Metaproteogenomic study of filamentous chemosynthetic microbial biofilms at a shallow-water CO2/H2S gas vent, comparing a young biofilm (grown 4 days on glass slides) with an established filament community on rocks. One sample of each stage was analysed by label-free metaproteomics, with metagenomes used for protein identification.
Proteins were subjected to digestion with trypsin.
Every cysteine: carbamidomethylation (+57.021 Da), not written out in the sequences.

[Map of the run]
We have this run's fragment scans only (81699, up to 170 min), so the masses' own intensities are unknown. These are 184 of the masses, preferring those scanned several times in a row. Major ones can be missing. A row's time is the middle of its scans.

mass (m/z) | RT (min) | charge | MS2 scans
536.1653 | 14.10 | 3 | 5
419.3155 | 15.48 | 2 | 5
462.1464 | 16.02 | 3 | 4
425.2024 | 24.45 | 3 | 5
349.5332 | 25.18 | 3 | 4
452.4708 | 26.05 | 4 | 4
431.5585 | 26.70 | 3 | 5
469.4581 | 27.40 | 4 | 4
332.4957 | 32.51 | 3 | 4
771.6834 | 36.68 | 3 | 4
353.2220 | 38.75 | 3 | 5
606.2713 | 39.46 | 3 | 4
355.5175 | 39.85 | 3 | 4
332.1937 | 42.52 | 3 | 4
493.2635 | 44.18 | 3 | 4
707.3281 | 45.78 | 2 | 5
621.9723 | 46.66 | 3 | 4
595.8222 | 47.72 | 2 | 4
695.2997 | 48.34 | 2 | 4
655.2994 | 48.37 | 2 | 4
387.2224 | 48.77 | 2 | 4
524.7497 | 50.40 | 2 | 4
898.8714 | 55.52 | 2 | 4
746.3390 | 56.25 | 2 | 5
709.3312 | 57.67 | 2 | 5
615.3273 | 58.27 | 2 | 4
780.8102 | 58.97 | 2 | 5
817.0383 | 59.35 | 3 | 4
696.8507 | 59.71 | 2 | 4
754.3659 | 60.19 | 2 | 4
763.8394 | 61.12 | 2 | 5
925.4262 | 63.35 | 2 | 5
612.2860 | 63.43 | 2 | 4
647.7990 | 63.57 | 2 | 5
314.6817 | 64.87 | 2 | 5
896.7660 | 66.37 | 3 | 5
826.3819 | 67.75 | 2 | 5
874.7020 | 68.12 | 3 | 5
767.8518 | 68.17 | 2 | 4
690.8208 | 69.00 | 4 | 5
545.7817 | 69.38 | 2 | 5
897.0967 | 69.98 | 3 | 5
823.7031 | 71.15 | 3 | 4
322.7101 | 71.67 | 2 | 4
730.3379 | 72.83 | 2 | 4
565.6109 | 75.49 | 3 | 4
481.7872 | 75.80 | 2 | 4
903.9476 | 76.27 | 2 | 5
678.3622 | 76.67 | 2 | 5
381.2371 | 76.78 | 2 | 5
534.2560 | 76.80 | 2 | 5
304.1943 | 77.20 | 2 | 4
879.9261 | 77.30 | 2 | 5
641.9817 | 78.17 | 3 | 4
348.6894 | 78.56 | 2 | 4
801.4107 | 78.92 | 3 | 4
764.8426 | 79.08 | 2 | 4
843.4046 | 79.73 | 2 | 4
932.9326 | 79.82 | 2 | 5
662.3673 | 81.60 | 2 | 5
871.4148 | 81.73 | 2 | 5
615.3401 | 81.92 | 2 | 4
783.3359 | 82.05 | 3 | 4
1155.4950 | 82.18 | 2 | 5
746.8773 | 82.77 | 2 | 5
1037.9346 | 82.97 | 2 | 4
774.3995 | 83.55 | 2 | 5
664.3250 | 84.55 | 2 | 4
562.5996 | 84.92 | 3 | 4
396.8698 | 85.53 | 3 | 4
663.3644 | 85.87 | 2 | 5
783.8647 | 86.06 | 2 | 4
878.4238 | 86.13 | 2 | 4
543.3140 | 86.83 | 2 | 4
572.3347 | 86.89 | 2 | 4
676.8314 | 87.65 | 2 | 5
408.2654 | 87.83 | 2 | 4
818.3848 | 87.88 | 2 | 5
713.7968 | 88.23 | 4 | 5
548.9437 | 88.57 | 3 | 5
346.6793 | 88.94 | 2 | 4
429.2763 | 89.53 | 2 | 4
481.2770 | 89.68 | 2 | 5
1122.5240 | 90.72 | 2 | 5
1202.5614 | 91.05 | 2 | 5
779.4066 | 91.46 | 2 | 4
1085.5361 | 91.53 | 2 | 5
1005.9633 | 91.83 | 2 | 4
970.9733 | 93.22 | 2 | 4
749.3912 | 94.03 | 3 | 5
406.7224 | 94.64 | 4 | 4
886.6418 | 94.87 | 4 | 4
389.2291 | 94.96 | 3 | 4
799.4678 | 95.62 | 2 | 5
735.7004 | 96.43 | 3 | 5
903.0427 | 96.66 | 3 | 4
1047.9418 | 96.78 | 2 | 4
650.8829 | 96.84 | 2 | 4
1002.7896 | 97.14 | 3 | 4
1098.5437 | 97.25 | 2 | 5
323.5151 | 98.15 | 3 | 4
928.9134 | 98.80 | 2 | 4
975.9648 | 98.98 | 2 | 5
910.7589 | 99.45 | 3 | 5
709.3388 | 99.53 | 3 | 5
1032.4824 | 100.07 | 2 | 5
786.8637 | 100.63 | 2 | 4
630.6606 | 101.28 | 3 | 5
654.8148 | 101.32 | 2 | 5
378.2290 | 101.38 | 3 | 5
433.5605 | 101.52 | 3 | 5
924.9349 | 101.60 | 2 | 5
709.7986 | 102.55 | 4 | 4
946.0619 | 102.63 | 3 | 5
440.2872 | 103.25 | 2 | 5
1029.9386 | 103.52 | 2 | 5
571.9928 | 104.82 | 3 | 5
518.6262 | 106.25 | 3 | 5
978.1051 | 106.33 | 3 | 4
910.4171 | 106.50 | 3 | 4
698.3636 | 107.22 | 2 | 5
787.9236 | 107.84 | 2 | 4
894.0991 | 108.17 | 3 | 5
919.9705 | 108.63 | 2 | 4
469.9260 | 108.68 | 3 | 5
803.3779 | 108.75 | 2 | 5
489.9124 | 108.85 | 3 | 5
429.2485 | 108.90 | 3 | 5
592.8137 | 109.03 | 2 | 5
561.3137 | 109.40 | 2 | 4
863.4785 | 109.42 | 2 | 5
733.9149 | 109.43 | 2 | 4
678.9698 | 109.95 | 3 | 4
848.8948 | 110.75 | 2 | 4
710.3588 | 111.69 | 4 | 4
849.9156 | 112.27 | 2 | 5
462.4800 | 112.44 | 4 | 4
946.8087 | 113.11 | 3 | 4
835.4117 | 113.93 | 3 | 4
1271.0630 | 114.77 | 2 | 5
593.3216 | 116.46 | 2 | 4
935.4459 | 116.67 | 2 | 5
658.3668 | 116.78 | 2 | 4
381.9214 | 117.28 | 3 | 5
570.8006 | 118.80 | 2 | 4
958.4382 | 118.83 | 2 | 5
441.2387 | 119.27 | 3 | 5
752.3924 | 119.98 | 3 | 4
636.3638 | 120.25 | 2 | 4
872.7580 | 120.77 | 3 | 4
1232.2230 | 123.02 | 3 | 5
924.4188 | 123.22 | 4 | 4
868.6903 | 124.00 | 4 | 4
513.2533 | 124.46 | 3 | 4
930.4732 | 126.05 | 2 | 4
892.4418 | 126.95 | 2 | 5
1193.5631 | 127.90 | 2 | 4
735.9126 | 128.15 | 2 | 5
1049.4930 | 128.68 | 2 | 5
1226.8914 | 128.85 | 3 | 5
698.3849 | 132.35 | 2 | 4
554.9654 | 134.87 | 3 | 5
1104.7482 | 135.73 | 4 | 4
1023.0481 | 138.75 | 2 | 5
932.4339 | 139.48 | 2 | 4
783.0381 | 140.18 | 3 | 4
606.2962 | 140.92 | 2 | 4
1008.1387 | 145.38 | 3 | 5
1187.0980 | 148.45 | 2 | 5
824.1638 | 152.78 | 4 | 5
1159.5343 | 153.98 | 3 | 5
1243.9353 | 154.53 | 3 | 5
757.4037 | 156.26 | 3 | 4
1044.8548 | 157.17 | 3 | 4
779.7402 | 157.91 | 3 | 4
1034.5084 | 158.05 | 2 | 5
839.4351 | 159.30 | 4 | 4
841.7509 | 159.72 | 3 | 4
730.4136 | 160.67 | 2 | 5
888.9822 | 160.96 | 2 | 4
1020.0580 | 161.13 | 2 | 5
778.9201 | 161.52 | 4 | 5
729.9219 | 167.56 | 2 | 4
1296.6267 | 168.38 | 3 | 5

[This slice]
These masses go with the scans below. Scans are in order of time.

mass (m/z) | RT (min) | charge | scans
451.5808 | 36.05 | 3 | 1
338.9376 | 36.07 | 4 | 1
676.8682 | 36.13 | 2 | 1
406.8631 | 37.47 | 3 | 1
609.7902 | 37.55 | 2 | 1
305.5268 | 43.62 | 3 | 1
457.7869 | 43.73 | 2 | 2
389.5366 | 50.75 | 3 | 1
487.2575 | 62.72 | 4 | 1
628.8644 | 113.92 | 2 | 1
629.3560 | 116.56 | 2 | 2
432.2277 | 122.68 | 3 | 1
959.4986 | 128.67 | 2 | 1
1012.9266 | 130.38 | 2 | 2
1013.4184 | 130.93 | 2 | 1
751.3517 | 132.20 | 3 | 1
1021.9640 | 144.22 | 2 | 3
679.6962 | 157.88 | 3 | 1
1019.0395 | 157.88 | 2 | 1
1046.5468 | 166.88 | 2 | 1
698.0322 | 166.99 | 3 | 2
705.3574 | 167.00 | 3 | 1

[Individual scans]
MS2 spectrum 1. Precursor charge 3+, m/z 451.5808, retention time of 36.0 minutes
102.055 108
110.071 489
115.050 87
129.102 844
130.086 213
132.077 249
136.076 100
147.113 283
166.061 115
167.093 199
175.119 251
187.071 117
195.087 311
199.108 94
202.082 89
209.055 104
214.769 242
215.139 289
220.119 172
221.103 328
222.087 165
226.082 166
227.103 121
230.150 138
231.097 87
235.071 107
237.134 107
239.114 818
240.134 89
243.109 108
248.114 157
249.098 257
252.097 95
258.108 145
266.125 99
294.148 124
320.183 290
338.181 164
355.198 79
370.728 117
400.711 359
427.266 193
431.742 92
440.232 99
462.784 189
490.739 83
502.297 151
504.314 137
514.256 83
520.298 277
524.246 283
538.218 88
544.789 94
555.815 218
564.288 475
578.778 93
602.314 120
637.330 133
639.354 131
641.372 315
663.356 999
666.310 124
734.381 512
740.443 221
Annotation:
m/z 129.102: y(1)-H2O
m/z 110.071: immonium H
m/z 641.372: y(5)
m/z 147.113: y(1)
m/z 520.298: y(9)^2+
m/z 740.443: y(6)
m/z 555.815: y(10)^2+
m/z 130.086: y(1)-NH3
m/z 427.266: y(7)^2+
m/z 462.784: y(8)^2+
m/z 226.082: b(2)-NH3
m/z 258.108: internal ADA
m/z 504.314: y(4)
m/z 370.728: y(6)^2+
m/z 243.109: b(2)
First choice: NQADALVHQTKK (high)

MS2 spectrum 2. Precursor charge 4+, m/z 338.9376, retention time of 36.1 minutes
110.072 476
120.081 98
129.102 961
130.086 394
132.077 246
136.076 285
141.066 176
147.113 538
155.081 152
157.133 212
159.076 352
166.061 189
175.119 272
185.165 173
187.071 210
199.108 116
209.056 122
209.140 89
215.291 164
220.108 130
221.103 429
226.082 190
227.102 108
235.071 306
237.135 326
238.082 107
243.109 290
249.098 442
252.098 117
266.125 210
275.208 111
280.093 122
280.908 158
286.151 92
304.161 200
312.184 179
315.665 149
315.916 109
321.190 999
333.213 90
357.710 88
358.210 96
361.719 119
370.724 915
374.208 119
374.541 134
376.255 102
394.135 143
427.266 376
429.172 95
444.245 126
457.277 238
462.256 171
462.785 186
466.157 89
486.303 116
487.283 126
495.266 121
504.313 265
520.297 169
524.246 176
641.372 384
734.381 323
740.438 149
The same neutral mass as scan 1, in a different charge state and at about the same time. Recurring here: scan 1's y(1), y(4), y(5), y(6), y(6)^2+, y(7)^2+, y(8)^2+ and y(9)^2+.
Annotation:
m/z 321.190: y(5)^2+
m/z 129.102: y(1)-H2O
m/z 370.724: y(6)^2+
m/z 147.113: y(1)
m/z 110.072: immonium H
m/z 130.086: y(1)-NH3
m/z 641.372: y(5)
m/z 427.266: y(7)^2+
m/z 159.076: internal AD-CO
m/z 237.135: internal VH
m/z 243.109: b(2)
m/z 504.313: y(4)
m/z 266.125: internal HQ
m/z 187.071: internal AD
m/z 226.082: b(2)-NH3
m/z 462.785: y(8)^2+
m/z 312.184: y(5)-H2O^2+
m/z 520.297: y(9)^2+
m/z 740.438: y(6)
m/z 487.283: y(4)-NH3
m/z 495.266: internal HQTK
m/z 361.719: y(6)-H2O^2+
m/z 486.303: y(4)-H2O
m/z 275.208: y(2)
m/z 376.255: y(3)
m/z 358.210: internal QTK
m/z 429.172: b(4)
m/z 286.151: a(3)
m/z 209.140: internal VH-CO
First choice: NQADALVHQTKK (high)

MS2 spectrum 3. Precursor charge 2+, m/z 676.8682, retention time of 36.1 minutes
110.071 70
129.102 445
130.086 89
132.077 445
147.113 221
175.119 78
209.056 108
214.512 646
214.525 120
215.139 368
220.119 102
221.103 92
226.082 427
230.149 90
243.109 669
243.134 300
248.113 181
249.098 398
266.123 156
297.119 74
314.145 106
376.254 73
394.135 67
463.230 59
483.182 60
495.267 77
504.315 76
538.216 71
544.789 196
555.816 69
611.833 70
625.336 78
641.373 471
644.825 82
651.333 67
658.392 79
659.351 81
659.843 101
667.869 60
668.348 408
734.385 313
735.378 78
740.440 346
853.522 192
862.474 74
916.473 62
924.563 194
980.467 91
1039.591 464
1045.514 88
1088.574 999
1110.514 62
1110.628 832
Same neutral mass as scan 2, in a different charge state and at about the same time. Shared peaks include that scan's b(2), y(1), y(3), y(4), y(5) and y(6).
Annotation:
m/z 1110.628: y(10)
m/z 243.109: b(2)
m/z 641.373: y(5)
m/z 1039.591: y(9)
m/z 129.102: y(1)-H2O
m/z 226.082: b(2)-NH3
m/z 668.348: precursor-NH3^2+
m/z 740.440: y(6)
m/z 147.113: y(1)
m/z 924.563: y(8)
m/z 853.522: y(7)
m/z 266.123: internal HQ
m/z 314.145: b(3)
m/z 230.149: internal TK
m/z 130.086: y(1)-NH3
m/z 495.267: internal HQTK
m/z 504.315: y(4)
m/z 297.119: b(3)-NH3
m/z 376.254: y(3)
m/z 110.071: immonium H
m/z 555.816: y(10)^2+
m/z 483.182: b(5)-NH3
m/z 667.869: precursor-H2O^2+
First choice: NQADALVHQTKK (high)

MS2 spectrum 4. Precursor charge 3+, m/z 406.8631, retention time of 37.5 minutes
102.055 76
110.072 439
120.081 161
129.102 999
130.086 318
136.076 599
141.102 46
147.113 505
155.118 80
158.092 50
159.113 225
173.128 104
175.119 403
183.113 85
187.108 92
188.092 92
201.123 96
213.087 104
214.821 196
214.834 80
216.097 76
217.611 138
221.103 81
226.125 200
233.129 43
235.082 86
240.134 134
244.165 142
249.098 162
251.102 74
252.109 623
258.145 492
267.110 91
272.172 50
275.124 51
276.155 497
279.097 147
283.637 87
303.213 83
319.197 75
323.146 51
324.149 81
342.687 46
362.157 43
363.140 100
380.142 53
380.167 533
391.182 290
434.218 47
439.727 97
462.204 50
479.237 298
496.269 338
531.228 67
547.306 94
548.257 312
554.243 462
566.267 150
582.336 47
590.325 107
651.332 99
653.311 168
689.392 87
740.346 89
Annotation:
m/z 129.102: y(1)-H2O
m/z 252.109: b(2)
m/z 136.076: immonium Y
m/z 380.167: b(3)
m/z 147.113: y(1)
m/z 276.155: y(2)
m/z 258.145: y(2)-H2O
m/z 554.243: y(4)
m/z 110.072: immonium H
m/z 130.086: y(1)-NH3
m/z 548.257: b(5)-H2O
m/z 479.237: b(4)
m/z 391.182: y(3)
m/z 159.113: internal VS-CO
m/z 653.311: y(5)
m/z 566.267: b(5)
m/z 279.097: internal YD
m/z 363.140: b(3)-NH3
m/z 187.108: internal VS
m/z 740.346: y(6)
m/z 283.637: b(5)^2+
m/z 235.082: b(2)-NH3
m/z 102.055: immonium E
m/z 251.102: internal YD-CO
m/z 275.124: b(5)-NH3^2+
m/z 462.204: b(4)-NH3
m/z 362.157: b(3)-H2O
First choice: NHQVSVYDEK (high)

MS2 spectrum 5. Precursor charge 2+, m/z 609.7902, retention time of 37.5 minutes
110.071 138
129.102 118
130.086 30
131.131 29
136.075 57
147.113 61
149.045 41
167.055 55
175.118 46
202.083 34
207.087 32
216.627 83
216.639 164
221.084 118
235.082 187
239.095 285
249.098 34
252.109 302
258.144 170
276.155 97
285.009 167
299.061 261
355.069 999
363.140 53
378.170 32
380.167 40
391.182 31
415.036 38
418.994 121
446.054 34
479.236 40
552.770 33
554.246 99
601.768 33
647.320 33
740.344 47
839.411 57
The same neutral mass as scan 4, in a different charge state and at about the same time. Recurring here: scan 4's b(2), b(3), b(4), y(1), y(2), y(3), y(4) and y(6).
Annotation:
m/z 252.109: b(2)
m/z 235.082: b(2)-NH3
m/z 258.144: y(2)-H2O
m/z 110.071: immonium H
m/z 129.102: y(1)-H2O
m/z 554.246: y(4)
m/z 276.155: y(2)
m/z 147.113: y(1)
m/z 136.075: immonium Y
m/z 839.411: y(7)
m/z 363.140: b(3)-NH3
m/z 740.344: y(6)
m/z 479.236: b(4)
m/z 380.167: b(3)
m/z 552.770: y(9)^2+
m/z 647.320: b(6)-H2O
m/z 391.182: y(3)
m/z 130.086: y(1)-NH3
First choice: NHQVSVYDEK (high)

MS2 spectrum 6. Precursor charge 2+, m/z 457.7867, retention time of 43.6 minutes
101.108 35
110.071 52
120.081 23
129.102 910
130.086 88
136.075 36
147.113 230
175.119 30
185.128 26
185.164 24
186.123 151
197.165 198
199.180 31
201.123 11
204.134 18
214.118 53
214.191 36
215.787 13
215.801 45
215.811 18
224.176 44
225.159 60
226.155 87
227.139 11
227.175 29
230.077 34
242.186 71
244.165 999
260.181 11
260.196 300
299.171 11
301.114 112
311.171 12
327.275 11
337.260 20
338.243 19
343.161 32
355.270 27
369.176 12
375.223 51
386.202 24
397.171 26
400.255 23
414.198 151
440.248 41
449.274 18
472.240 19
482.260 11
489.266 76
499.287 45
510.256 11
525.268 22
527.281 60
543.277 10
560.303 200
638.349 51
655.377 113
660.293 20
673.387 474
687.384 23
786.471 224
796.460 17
Annotation:
m/z 129.102: y(1)-H2O
m/z 673.387: y(6)
m/z 260.196: y(2)
m/z 147.113: y(1)
m/z 786.471: y(7)
m/z 560.303: y(5)
m/z 414.198: internal LAND
m/z 655.377: b(6)
m/z 301.114: internal AND
m/z 130.086: y(1)-NH3
m/z 489.266: y(4)
m/z 242.186: b(2)
m/z 225.159: b(2)-NH3
m/z 375.223: y(3)
m/z 638.349: b(6)-NH3
m/z 224.176: b(2)-H2O
m/z 214.191: a(2)
m/z 101.108: a(1)
m/z 343.161: internal NDL
m/z 355.270: b(3)
m/z 337.260: b(3)-H2O
m/z 472.240: y(4)-NH3
m/z 338.243: b(3)-NH3
m/z 449.274: precursor-NH3^2+
m/z 299.171: internal LAN
m/z 327.275: a(3)
m/z 543.277: y(5)-NH3
First choice: KILANDLK (high)

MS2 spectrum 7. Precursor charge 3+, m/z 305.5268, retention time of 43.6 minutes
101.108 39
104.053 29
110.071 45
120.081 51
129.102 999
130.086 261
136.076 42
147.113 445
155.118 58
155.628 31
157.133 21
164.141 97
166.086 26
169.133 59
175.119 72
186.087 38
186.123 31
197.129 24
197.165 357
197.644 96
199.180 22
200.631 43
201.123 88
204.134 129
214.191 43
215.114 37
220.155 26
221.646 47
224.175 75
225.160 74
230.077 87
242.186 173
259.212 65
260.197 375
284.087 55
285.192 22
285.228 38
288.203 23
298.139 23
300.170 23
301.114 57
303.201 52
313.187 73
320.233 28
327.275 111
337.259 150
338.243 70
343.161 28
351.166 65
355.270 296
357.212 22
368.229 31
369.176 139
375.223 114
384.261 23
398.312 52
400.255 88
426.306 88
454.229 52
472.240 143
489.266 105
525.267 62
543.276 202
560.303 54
Same neutral mass as scan 6, at another charge and at about the same time. The peaks in common include that scan's b(2), b(3), y(1), y(2), y(3), y(4) and y(5).
Annotation:
m/z 129.102: y(1)-H2O
m/z 147.113: y(1)
m/z 260.197: y(2)
m/z 355.270: b(3)
m/z 130.086: y(1)-NH3
m/z 543.276: y(5)-NH3
m/z 242.186: b(2)
m/z 337.259: b(3)-H2O
m/z 472.240: y(4)-NH3
m/z 375.223: y(3)
m/z 327.275: a(3)
m/z 489.266: y(4)
m/z 426.306: b(4)
m/z 230.077: internal ND
m/z 224.175: b(2)-H2O
m/z 225.160: b(2)-NH3
m/z 338.243: b(3)-NH3
m/z 169.133: b(3)-H2O^2+
m/z 301.114: internal AND
m/z 560.303: y(5)
m/z 398.312: a(4)
m/z 214.191: a(2)
m/z 101.108: a(1)
m/z 186.087: internal AN
m/z 343.161: internal NDL
m/z 357.212: y(3)-H2O
First choice: KILANDLK (high)

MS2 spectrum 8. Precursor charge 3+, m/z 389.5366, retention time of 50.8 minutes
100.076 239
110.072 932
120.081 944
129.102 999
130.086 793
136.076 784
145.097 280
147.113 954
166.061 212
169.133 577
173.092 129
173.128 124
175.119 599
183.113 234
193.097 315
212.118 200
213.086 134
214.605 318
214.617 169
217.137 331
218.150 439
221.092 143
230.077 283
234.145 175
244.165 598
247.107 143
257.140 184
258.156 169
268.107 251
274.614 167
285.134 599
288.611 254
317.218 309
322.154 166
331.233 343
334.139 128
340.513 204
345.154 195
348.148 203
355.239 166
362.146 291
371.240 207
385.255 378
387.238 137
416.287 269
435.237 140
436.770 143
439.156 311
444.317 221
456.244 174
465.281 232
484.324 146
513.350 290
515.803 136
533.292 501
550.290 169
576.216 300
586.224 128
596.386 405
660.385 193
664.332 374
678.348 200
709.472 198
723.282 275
Annotation: nothing assigned
First choice: no peptide assigned

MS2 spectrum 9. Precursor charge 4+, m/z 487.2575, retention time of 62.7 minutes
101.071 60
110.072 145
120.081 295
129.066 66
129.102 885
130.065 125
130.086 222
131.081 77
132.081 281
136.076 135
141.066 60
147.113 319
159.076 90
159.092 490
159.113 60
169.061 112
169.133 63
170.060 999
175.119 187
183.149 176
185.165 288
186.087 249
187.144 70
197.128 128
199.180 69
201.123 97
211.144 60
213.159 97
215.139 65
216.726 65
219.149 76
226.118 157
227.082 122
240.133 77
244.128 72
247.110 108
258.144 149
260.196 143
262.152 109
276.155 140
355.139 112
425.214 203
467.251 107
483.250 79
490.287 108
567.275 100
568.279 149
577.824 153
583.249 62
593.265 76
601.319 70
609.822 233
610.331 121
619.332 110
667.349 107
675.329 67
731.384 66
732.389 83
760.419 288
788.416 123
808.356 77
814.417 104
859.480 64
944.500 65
Annotation:
m/z 129.102: y(1)-H2O
m/z 159.092: immonium W
m/z 147.113: y(1)
m/z 609.822: y(10)^2+
m/z 130.086: y(1)-NH3
m/z 577.824: y(10)-CH4SO^2+
m/z 258.144: y(2)-H2O
m/z 276.155: y(2)
m/z 355.139: b(3)-NH3
m/z 619.332: y(5)
m/z 490.287: y(4)
m/z 601.319: y(5)-H2O
m/z 731.384: y(12)^2+
m/z 583.249: b(5)-NH3
m/z 101.071: immonium Q
First choice: WGQLDKPVNM(+15.99)K(+14.02)ETIEK (very low)

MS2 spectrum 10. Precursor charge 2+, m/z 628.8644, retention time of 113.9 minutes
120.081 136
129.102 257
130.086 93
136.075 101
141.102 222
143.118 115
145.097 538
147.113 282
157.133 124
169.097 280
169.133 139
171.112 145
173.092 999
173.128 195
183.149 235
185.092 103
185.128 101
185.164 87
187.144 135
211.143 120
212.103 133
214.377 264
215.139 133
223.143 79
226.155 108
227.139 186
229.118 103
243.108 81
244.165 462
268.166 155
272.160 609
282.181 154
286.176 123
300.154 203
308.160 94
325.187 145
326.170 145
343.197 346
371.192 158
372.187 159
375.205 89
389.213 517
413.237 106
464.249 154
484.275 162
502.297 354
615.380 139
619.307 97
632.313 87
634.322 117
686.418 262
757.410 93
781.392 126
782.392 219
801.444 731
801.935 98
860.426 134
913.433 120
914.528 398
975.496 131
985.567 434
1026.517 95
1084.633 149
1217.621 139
Annotation:
m/z 173.092: b(2)
m/z 801.444: y(7)
m/z 272.160: b(3)
m/z 145.097: a(2)
m/z 389.213: y(3)
m/z 244.165: a(3)
m/z 985.567: y(9)
m/z 914.528: y(8)
m/z 502.297: y(4)
m/z 343.197: b(4)
m/z 147.113: y(1)
m/z 686.418: y(6)
m/z 129.102: y(1)-H2O
m/z 300.154: internal AID
m/z 372.187: y(3)-NH3
m/z 371.192: internal AIDA
m/z 1084.633: y(10)
m/z 325.187: b(4)-H2O
m/z 171.112: internal AV
m/z 615.380: y(5)
m/z 157.133: internal AI-CO
m/z 143.118: internal AV-CO
m/z 413.237: internal IDAI
m/z 229.118: internal ID
m/z 185.128: internal AI
m/z 130.086: y(1)-NH3
m/z 243.108: internal NQ
First choice: TAVAIDAILNQK (medium) / TAVAIDAIINQK (very low)
I/L variants: identical fragment masses.

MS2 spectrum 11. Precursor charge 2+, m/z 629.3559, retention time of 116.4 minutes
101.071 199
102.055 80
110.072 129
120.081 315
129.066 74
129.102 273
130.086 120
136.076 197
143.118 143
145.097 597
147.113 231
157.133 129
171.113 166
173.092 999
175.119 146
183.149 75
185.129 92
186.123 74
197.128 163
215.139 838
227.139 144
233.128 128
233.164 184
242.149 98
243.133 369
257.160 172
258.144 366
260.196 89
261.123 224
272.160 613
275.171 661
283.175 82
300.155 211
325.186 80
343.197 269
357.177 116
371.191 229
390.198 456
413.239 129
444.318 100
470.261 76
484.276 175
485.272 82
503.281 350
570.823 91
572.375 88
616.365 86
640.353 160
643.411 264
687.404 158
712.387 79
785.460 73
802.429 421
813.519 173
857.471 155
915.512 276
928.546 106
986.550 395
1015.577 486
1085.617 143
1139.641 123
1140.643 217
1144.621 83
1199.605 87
Annotation:
m/z 173.092: b(2)
m/z 275.171: y(2)
m/z 272.160: b(3)
m/z 145.097: a(2)
m/z 390.198: y(3)
m/z 802.429: y(7)
m/z 986.550: y(9)
m/z 258.144: y(2)-NH3
m/z 503.281: y(4)
m/z 915.512: y(8)
m/z 129.102: y(1)-H2O
m/z 343.197: b(4)
m/z 147.113: y(1)
m/z 371.191: internal AIDA
m/z 300.155: internal AID
m/z 101.071: immonium Q
m/z 257.160: y(2)-H2O
m/z 171.113: internal AV
m/z 687.404: y(6)
m/z 1085.617: y(10)
m/z 143.118: internal AV-CO
m/z 413.239: internal IDAI
m/z 157.133: internal AI-CO
m/z 130.086: y(1)-NH3
m/z 357.177: internal LN(+0.98)Q
m/z 242.149: internal AVA
m/z 185.129: internal AI
m/z 616.365: y(5)
m/z 485.272: y(4)-H2O
m/z 325.186: b(4)-H2O
m/z 470.261: internal ILN(+0.98)Q
First choice: TAVAIDAILN(+0.98)QK (medium) / TAVAIDAIIN(+0.98)QK (very low)
I/L variants: identical fragment masses.

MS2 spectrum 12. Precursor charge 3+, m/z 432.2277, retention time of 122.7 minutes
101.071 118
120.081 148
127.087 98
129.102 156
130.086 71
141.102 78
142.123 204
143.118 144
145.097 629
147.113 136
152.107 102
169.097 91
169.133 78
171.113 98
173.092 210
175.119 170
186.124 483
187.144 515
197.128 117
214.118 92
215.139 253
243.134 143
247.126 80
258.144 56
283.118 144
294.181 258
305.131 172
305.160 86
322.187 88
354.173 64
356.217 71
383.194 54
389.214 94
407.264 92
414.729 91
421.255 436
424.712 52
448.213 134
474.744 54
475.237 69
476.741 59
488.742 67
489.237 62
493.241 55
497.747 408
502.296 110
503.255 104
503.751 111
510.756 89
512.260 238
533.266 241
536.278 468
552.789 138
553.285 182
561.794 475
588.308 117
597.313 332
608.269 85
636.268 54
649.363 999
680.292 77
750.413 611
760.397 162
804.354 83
Annotation:
m/z 145.097: a(2)
m/z 561.794: y(10)^2+
m/z 597.313: y(11)^2+
m/z 512.260: y(9)^2+
m/z 173.092: b(2)
m/z 553.285: y(10)-NH3^2+
m/z 129.102: y(1)-H2O
m/z 552.789: y(10)-H2O^2+
m/z 147.113: y(1)
m/z 101.071: immonium Q
m/z 588.308: y(11)-H2O^2+
m/z 503.751: y(9)-NH3^2+
m/z 502.296: y(4)
m/z 503.255: y(9)-H2O^2+
m/z 389.214: y(3)
m/z 680.292: b(7)
m/z 130.086: y(1)-NH3
m/z 476.741: y(8)^2+
m/z 258.144: y(2)-NH3
First choice: TAVAIDAILNQK + a calcium ion in place of two protons (+37.947 Da) (site open) (low) / TAVAIDAIINQK and a calcium ion in place of two protons (+37.947 Da), position not fixed by the fragments (very low)
I/L variants: identical fragment masses.

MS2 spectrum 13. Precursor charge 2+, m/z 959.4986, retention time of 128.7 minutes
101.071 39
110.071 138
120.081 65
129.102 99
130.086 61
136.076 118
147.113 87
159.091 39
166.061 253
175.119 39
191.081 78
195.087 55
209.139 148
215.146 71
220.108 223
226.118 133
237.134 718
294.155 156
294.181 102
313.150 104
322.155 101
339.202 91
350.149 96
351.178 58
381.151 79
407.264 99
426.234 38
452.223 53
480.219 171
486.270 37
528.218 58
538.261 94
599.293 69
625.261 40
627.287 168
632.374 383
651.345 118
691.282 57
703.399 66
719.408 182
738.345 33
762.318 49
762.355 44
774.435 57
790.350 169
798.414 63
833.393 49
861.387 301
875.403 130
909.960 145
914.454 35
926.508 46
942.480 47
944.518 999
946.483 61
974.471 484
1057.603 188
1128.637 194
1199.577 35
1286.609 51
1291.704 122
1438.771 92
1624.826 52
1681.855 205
Annotation:
m/z 944.518: y(8)
m/z 237.134: b(2)
m/z 974.471: b(9)
m/z 632.374: y(5)
m/z 861.387: b(8)
m/z 1681.855: y(15)
m/z 1128.637: y(10)
m/z 1057.603: y(9)
m/z 719.408: y(6)
m/z 480.219: b(5)
m/z 790.350: b(7)
m/z 627.287: b(6)
m/z 294.155: b(3)
m/z 209.139: a(2)
m/z 909.960: y(16)^2+
m/z 110.071: immonium H
m/z 226.118: internal PQ
m/z 1291.704: y(11)
m/z 136.076: immonium Y
m/z 651.345: internal PQSPQL
m/z 313.150: internal PQS
m/z 294.181: y(2)
m/z 129.102: y(1)-H2O
m/z 407.264: y(3)
m/z 538.261: internal PQSPQ
m/z 1438.771: y(12)
m/z 339.202: internal LPQ
m/z 147.113: y(1)
m/z 381.151: internal HGGE
m/z 599.293: a(6)
m/z 120.081: immonium F
m/z 130.086: y(1)-NH3
m/z 351.178: b(4)
m/z 195.087: internal HG
m/z 452.223: a(5)
m/z 1286.609: b(12)
m/z 833.393: a(8)
m/z 926.508: y(8)-H2O
m/z 762.355: a(7)
m/z 101.071: immonium Q
m/z 426.234: internal LPQS
m/z 486.270: internal PQLF
m/z 1199.577: b(11)
First choice: VHGGEFYALPQSPQLFK (high)

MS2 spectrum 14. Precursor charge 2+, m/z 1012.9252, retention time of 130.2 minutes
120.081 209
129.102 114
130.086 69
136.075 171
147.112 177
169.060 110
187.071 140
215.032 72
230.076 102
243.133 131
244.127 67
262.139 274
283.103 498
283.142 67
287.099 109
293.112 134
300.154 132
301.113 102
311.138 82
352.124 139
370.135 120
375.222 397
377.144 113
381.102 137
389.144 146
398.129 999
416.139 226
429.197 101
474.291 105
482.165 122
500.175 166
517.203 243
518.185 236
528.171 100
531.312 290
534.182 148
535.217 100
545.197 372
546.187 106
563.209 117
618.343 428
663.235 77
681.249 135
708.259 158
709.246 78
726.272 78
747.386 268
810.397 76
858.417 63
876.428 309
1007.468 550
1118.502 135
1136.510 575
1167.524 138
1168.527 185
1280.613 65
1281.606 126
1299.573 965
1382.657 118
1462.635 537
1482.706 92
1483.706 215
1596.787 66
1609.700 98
Annotation:
m/z 398.129: b(4)-H2O
m/z 1299.573: y(11)
m/z 1136.510: y(10)
m/z 1007.468: y(9)
m/z 1462.635: y(12)
m/z 283.103: b(3)-H2O
m/z 618.343: y(6)
m/z 375.222: y(3)
m/z 545.197: b(5)-H2O
m/z 876.428: y(8)
m/z 531.312: y(5)
m/z 262.139: y(2)
m/z 747.386: y(7)
m/z 416.139: b(4)
m/z 120.081: immonium F
m/z 147.112: y(1)
m/z 136.075: immonium Y
m/z 708.259: b(6)-H2O
m/z 187.071: b(2)
m/z 1118.502: y(10)-H2O
m/z 293.112: internal YE
m/z 563.209: b(5)
m/z 129.102: y(1)-H2O
m/z 377.144: internal NDF
m/z 169.060: b(2)-H2O
m/z 287.099: internal GND
m/z 546.187: b(5)-NH3
m/z 474.291: y(4)
m/z 230.076: internal ND
m/z 301.113: b(3)
m/z 1609.700: y(13)
m/z 311.138: internal FY
m/z 709.246: b(6)-NH3
m/z 726.272: b(6)
m/z 130.086: y(1)-NH3
m/z 244.127: y(2)-H2O
m/z 283.142: internal FY-CO
m/z 858.417: y(8)-H2O
First choice: EGNDFYYEMEESGVLDK (high)

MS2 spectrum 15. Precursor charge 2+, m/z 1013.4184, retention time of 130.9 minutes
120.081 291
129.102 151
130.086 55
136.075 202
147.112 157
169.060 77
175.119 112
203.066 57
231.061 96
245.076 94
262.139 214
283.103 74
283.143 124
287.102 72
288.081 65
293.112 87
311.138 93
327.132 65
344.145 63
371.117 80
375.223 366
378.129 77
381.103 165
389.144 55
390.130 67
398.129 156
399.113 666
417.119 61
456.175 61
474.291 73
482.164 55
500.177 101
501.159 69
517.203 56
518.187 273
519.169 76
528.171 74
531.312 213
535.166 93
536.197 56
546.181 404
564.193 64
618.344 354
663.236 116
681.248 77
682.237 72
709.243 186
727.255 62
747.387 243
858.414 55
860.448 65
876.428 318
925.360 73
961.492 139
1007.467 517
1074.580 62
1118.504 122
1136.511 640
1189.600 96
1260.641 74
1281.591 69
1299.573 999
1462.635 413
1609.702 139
Relative to scan 14, this peptide measures about 0.99 Da heavier. Recurring here: that scan's y(6), y(7), y(8), y(9), y(10), y(11), y(12) and y(13). Moved by the same mass: that scan's b(5) to 564.193, b(6) to 727.255.
Annotation:
m/z 1299.573: y(11)
m/z 399.113: b(4)-H2O
m/z 1136.511: y(10)
m/z 1007.467: y(9)
m/z 1462.635: y(12)
m/z 546.181: b(5)-H2O
m/z 375.223: y(3)
m/z 618.344: y(6)
m/z 876.428: y(8)
m/z 120.081: immonium F
m/z 747.387: y(7)
m/z 262.139: y(2)
m/z 531.312: y(5)
m/z 136.075: immonium Y
m/z 709.243: b(6)-H2O
m/z 147.112: y(1)
m/z 129.102: y(1)-H2O
m/z 1609.702: y(13)
m/z 283.143: internal FY-CO
m/z 1118.504: y(10)-H2O
m/z 231.061: internal N(+0.98)D
m/z 311.138: internal FY
m/z 293.112: internal YE
m/z 169.060: b(2)-H2O
m/z 378.129: internal N(+0.98)DF
m/z 474.291: y(4)
m/z 390.130: internal EME
m/z 288.081: internal GN(+0.98)D
m/z 327.132: internal YY
m/z 564.193: b(5)
m/z 727.255: b(6)
m/z 456.175: internal YYE
m/z 203.066: internal N(+0.98)D-CO
m/z 536.197: a(5)
m/z 130.086: y(1)-NH3
m/z 858.414: y(8)-H2O
First choice: EGN(+0.98)DFYYEMEESGVLDK (medium)

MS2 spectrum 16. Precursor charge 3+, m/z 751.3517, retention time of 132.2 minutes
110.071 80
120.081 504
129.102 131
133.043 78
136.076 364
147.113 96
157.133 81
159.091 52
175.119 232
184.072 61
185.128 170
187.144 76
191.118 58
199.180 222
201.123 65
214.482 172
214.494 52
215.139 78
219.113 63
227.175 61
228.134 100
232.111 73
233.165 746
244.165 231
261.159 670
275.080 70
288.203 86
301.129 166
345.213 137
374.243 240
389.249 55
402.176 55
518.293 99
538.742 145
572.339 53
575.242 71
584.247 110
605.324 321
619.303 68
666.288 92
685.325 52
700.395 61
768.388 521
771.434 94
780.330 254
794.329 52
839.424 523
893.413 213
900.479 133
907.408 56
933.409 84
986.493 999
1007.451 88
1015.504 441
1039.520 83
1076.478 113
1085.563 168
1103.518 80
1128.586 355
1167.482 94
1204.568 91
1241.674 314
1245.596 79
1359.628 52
Annotation:
m/z 986.493: y(8)
m/z 839.424: y(7)
m/z 768.388: y(6)
m/z 120.081: immonium F
m/z 136.076: immonium Y
m/z 605.324: y(5)
m/z 780.330: b(6)
m/z 175.119: y(1)
m/z 893.413: b(7)
m/z 1085.563: y(9)
m/z 301.129: b(2)
m/z 584.247: b(9)^2+
m/z 228.134: internal NI
m/z 518.293: y(4)
m/z 1167.482: b(9)
m/z 666.288: b(5)
m/z 1007.451: b(8)
m/z 288.203: y(2)
m/z 110.071: immonium H
m/z 1245.596: y(10)
m/z 133.043: immonium C(cam)
m/z 215.139: internal TL
m/z 187.144: internal TL-CO
m/z 575.242: b(9)-H2O^2+
m/z 275.080: internal NC
m/z 219.113: internal FA
m/z 191.118: internal FA-CO
m/z 402.176: b(3)
m/z 389.249: y(3)
m/z 1359.628: y(11)
First choice: YHTTYNINCVFAYSETLR (high)

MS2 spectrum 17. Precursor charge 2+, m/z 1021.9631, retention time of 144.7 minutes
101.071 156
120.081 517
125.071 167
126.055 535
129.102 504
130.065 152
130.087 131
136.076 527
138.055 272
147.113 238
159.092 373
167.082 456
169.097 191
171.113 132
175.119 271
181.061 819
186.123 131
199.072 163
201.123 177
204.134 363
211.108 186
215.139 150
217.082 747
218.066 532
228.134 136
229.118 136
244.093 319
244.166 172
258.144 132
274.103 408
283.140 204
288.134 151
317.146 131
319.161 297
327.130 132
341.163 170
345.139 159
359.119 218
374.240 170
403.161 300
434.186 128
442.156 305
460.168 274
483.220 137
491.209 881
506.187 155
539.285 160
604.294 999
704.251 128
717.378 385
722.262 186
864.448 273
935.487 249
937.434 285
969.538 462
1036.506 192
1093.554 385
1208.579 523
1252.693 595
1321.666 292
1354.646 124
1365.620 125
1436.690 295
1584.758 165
Annotation: nothing assigned
First choice: no peptide assigned

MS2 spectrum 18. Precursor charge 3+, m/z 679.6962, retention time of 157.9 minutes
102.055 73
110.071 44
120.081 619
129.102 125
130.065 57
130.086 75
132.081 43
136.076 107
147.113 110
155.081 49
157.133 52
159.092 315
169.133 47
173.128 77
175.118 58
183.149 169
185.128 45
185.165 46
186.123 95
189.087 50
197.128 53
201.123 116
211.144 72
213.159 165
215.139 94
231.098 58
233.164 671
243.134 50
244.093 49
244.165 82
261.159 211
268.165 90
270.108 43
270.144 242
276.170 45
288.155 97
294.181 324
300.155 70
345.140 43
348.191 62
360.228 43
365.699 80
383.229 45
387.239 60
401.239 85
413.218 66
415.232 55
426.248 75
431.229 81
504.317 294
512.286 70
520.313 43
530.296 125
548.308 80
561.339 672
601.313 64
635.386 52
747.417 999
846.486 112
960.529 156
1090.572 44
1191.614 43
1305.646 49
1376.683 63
Annotation:
m/z 747.417: y(6)
m/z 561.339: y(5)
m/z 233.164: a(2)
m/z 120.081: immonium F
m/z 294.181: y(2)
m/z 159.092: immonium W
m/z 504.317: y(4)
m/z 270.144: internal STV-H2O
m/z 261.159: b(2)
m/z 183.149: internal PI-CO
m/z 213.159: internal VL
m/z 960.529: y(8)
m/z 129.102: y(1)-H2O
m/z 530.296: b(5)-H2O
m/z 201.123: internal IS
m/z 846.486: y(7)
m/z 147.113: y(1)
m/z 288.155: internal STV
m/z 268.165: internal GPI
m/z 401.239: internal ISTV
m/z 431.229: b(4)-H2O
m/z 365.699: y(6)-NH3^2+
m/z 548.308: b(5)
m/z 173.128: internal IS-CO
m/z 130.086: y(1)-NH3
m/z 102.055: immonium E
m/z 211.144: internal PI
m/z 300.155: internal LAD
m/z 1376.683: y(12)
m/z 348.191: b(3)
m/z 231.098: internal TE
m/z 415.232: y(7)-NH3^2+
m/z 157.133: internal LA-CO
m/z 189.087: internal ST
m/z 155.081: internal GP
m/z 244.093: internal EN
m/z 1305.646: y(11)
m/z 185.165: internal VL-CO
m/z 276.170: y(2)-H2O
m/z 185.128: internal LA
m/z 345.140: internal TEN
m/z 520.313: a(5)
First choice: FISTVLADTENVWGPIFK (high)

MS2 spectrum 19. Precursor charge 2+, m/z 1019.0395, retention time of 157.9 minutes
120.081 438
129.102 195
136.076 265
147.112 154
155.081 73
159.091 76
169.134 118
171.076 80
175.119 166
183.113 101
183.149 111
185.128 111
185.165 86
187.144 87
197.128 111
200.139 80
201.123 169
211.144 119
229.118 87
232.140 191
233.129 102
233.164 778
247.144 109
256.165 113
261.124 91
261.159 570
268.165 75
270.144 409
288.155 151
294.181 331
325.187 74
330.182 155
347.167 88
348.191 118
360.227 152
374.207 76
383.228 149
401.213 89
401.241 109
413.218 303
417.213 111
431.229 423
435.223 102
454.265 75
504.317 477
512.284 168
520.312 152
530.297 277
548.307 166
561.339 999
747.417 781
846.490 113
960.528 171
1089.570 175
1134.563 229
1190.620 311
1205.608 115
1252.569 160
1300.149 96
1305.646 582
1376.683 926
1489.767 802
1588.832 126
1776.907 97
Same neutral mass as scan 18, at another charge and at about the same time. Shared peaks include that scan's y(2), y(4), y(5), y(6), y(7), y(8), y(11) and y(12).
Annotation:
m/z 561.339: y(5)
m/z 1376.683: y(12)
m/z 1489.767: y(13)
m/z 747.417: y(6)
m/z 233.164: a(2)
m/z 1305.646: y(11)
m/z 261.159: b(2)
m/z 504.317: y(4)
m/z 120.081: immonium F
m/z 431.229: b(4)-H2O
m/z 270.144: internal STV-H2O
m/z 294.181: y(2)
m/z 1190.620: y(10)
m/z 530.297: b(5)-H2O
m/z 129.102: y(1)-H2O
m/z 1089.570: y(9)
m/z 960.528: y(8)
m/z 201.123: internal IS
m/z 548.307: b(5)
m/z 330.182: b(3)-H2O
m/z 147.112: y(1)
m/z 520.312: a(5)
m/z 288.155: internal STV
m/z 1588.832: y(14)
m/z 211.144: internal PI
m/z 348.191: b(3)
m/z 846.490: y(7)
m/z 183.149: internal PI-CO
m/z 185.128: internal LA
m/z 401.241: internal ISTV
m/z 183.113: internal IS-H2O
m/z 1776.907: y(16)
m/z 159.091: immonium W
m/z 268.165: internal GPI
m/z 155.081: internal GP
First choice: FISTVLADTENVWGPIFK (high)

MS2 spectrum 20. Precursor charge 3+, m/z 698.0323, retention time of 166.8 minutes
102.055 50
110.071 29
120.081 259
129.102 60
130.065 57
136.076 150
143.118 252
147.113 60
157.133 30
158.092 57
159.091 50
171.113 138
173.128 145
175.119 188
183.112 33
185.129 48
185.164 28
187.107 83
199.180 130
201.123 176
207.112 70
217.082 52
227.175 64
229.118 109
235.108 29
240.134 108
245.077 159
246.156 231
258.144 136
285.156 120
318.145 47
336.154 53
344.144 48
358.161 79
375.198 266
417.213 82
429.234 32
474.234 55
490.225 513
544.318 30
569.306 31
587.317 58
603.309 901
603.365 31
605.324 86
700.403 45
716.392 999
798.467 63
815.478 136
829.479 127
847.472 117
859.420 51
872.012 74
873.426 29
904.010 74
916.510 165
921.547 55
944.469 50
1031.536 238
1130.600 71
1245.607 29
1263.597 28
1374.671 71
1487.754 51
Annotation:
m/z 716.392: y(6)
m/z 603.309: y(5)
m/z 490.225: y(4)
m/z 375.198: y(3)
m/z 143.118: internal AV-CO
m/z 1031.536: y(9)
m/z 246.156: y(2)
m/z 175.119: y(1)
m/z 201.123: internal LS
m/z 916.510: y(8)
m/z 245.077: internal DE
m/z 136.076: immonium Y
m/z 173.128: internal LS-CO
m/z 171.113: internal AV
m/z 199.180: internal IL-CO
m/z 829.479: y(7)
m/z 229.118: internal ID
m/z 605.324: b(6)
m/z 417.213: b(4)-H2O
m/z 358.161: internal IDE
m/z 1374.671: y(12)
m/z 1130.600: y(10)
m/z 207.112: internal YA-CO
m/z 227.175: internal IL
m/z 587.317: b(6)-H2O
m/z 158.092: y(1)-NH3
m/z 217.082: internal DE-CO
m/z 1487.754: y(13)
m/z 102.055: immonium E
m/z 944.469: b(9)-H2O
m/z 344.144: internal DEV
m/z 185.129: b(2)
m/z 700.403: b(7)-H2O
m/z 183.112: internal LS-H2O
m/z 429.234: internal DSIL
m/z 157.133: a(2)
m/z 1245.607: b(12)-H2O
m/z 235.108: internal YA
m/z 1263.597: b(12)
First choice: ALSYAVIDEVDSILIDEAR (high)

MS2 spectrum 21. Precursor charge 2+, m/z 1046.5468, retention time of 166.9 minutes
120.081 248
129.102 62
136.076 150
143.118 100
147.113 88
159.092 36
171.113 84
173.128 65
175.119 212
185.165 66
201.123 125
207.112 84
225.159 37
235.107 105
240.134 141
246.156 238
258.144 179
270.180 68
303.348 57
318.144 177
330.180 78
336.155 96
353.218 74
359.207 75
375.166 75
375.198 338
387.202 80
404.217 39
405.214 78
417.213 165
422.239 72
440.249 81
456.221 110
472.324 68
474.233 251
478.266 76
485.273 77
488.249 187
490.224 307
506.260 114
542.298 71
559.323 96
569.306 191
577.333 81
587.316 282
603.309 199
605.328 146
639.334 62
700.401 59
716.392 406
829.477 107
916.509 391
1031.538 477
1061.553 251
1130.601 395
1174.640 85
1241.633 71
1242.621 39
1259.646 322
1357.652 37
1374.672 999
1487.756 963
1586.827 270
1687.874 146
The same neutral mass as scan 20, at another charge and at about the same time. Shared peaks include that scan's y(5), y(6), y(7), y(8), y(9), y(10), y(12) and y(13).
Annotation:
m/z 1374.672: y(12)
m/z 1487.756: y(13)
m/z 1031.538: y(9)
m/z 716.392: y(6)
m/z 1130.601: y(10)
m/z 916.509: y(8)
m/z 375.198: y(3)
m/z 1259.646: y(11)
m/z 490.224: y(4)
m/z 587.316: b(6)-H2O
m/z 1586.827: y(14)
m/z 1061.553: b(10)
m/z 246.156: y(2)
m/z 175.119: y(1)
m/z 603.309: y(5)
m/z 488.249: b(5)-H2O
m/z 417.213: b(4)-H2O
m/z 136.076: immonium Y
m/z 605.328: b(6)
m/z 201.123: internal LS
m/z 506.260: b(5)
m/z 829.477: y(7)
m/z 235.107: internal YA
m/z 143.118: internal AV-CO
m/z 171.113: internal AV
m/z 207.112: internal YA-CO
m/z 577.333: a(6)
m/z 478.266: a(5)
m/z 1241.633: y(11)-H2O
m/z 173.128: internal LS-CO
m/z 700.401: b(7)-H2O
m/z 1242.621: y(11)-NH3
m/z 1357.652: y(12)-NH3
First choice: ALSYAVIDEVDSILIDEAR (high)

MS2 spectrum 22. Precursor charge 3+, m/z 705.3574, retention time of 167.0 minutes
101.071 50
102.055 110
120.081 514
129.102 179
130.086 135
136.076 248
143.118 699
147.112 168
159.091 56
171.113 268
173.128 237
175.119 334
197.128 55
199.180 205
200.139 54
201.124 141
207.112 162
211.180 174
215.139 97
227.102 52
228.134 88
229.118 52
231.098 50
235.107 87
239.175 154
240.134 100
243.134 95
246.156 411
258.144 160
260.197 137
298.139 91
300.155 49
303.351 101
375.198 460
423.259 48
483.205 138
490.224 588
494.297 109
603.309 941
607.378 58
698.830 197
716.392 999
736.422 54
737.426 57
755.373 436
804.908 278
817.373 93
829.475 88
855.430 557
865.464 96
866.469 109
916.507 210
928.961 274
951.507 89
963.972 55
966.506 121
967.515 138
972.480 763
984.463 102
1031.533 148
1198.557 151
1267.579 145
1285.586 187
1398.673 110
Compared with scan 21, the neutral mass is about 21.97 Da heavier. Recurring here: that scan's y(2), y(3), y(4), y(5), y(6), y(7), y(8) and y(9).
Annotation:
m/z 716.392: y(6)
m/z 603.309: y(5)
m/z 143.118: internal AV-CO
m/z 490.224: y(4)
m/z 375.198: y(3)
m/z 755.373: y(13)^2+
m/z 246.156: y(2)
m/z 175.119: y(1)
m/z 804.908: y(14)^2+
m/z 171.113: internal AV
m/z 136.076: immonium Y
m/z 173.128: internal LS-CO
m/z 916.507: y(8)
m/z 698.830: y(12)^2+
m/z 1285.586: b(12)
m/z 207.112: internal YA-CO
m/z 1198.557: b(11)
m/z 1031.533: y(9)
m/z 1267.579: b(12)-H2O
m/z 201.124: internal LS
m/z 102.055: immonium E
m/z 1398.673: b(13)
m/z 984.463: b(9)
m/z 829.475: y(7)
m/z 235.107: internal YA
m/z 229.118: internal EV
First choice: ALSYAVIDEVDSILIDEAR with a sodium ion in place of a proton (+21.982 Da) (unlocalised) (fairly high)

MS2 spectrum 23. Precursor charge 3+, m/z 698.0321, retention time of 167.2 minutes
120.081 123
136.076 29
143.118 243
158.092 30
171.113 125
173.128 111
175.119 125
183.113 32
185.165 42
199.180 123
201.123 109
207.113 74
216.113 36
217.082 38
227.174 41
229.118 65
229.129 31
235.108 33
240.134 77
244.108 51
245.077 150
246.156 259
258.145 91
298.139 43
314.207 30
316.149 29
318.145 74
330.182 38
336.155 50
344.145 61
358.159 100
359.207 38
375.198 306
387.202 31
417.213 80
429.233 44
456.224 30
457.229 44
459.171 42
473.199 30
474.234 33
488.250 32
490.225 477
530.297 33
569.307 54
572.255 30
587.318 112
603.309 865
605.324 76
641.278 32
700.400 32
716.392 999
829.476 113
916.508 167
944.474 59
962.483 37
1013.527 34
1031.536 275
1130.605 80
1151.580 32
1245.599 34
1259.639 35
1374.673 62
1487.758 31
Same precursor as scan 20 and at about the same time. Recurring here: that scan's y(5), y(6), y(7), y(8), y(9), y(10), y(12) and y(13).
Annotation:
m/z 716.392: y(6)
m/z 603.309: y(5)
m/z 490.225: y(4)
m/z 375.198: y(3)
m/z 1031.536: y(9)
m/z 246.156: y(2)
m/z 143.118: internal AV-CO
m/z 916.508: y(8)
m/z 245.077: internal DE
m/z 175.119: y(1)
m/z 171.113: internal AV
m/z 199.180: internal IL-CO
m/z 829.476: y(7)
m/z 587.318: b(6)-H2O
m/z 173.128: internal LS-CO
m/z 201.123: internal LS
m/z 358.159: internal IDE
m/z 1130.605: y(10)
m/z 417.213: b(4)-H2O
m/z 605.324: b(6)
m/z 207.113: internal YA-CO
m/z 229.118: internal ID
m/z 1374.673: y(12)
m/z 344.145: internal DEV
m/z 944.474: b(9)-H2O
m/z 429.233: internal DSIL
m/z 457.229: internal VIDE
m/z 298.139: internal DSI-H2O
m/z 459.171: internal DEVD
m/z 227.174: internal IL
m/z 217.082: internal DE-CO
m/z 962.483: b(9)
m/z 1259.639: y(11)
m/z 1245.599: b(12)-H2O
m/z 1013.527: y(9)-H2O
m/z 235.108: internal YA
m/z 488.250: b(5)-H2O
m/z 700.400: b(7)-H2O
m/z 183.113: internal LS-H2O
m/z 1487.758: y(13)
m/z 229.129: y(2)-NH3
m/z 314.207: internal SIL
m/z 158.092: y(1)-NH3
m/z 473.199: y(4)-NH3
m/z 136.076: immonium Y
m/z 316.149: internal DSI
First choice: ALSYAVIDEVDSILIDEAR (high)

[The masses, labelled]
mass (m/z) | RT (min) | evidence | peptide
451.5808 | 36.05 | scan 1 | NQADALVHQTKK
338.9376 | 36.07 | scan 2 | NQADALVHQTKK
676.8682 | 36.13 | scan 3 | NQADALVHQTKK
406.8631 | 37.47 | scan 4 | NHQVSVYDEK
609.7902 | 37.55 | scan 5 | NHQVSVYDEK
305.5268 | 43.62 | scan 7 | KILANDLK
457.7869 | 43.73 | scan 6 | KILANDLK
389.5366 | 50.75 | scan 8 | unlabelled
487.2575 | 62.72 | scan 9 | WGQLDKPVNM(+15.99)K(+14.02)ETIEK (only a guess)
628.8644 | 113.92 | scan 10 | TAVAIDAILNQK (I or L uncertain)
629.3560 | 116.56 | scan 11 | TAVAIDAILN(+0.98)QK (I or L uncertain)
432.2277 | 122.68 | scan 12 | TAVAIDAILNQK with a calcium ion in place of two protons (+37.947 Da) (unlocalised) (I or L uncertain)
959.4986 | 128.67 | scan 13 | VHGGEFYALPQSPQLFK
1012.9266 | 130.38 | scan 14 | EGNDFYYEMEESGVLDK
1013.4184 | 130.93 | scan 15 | EGN(+0.98)DFYYEMEESGVLDK (uncertain)
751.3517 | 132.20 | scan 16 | YHTTYNINCVFAYSETLR
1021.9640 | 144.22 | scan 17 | unlabelled
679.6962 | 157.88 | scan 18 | FISTVLADTENVWGPIFK
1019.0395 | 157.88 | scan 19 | FISTVLADTENVWGPIFK
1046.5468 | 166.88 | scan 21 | ALSYAVIDEVDSILIDEAR
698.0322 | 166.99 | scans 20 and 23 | ALSYAVIDEVDSILIDEAR
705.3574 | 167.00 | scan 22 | ALSYAVIDEVDSILIDEAR + a sodium ion in place of a proton (+21.982 Da) (site open)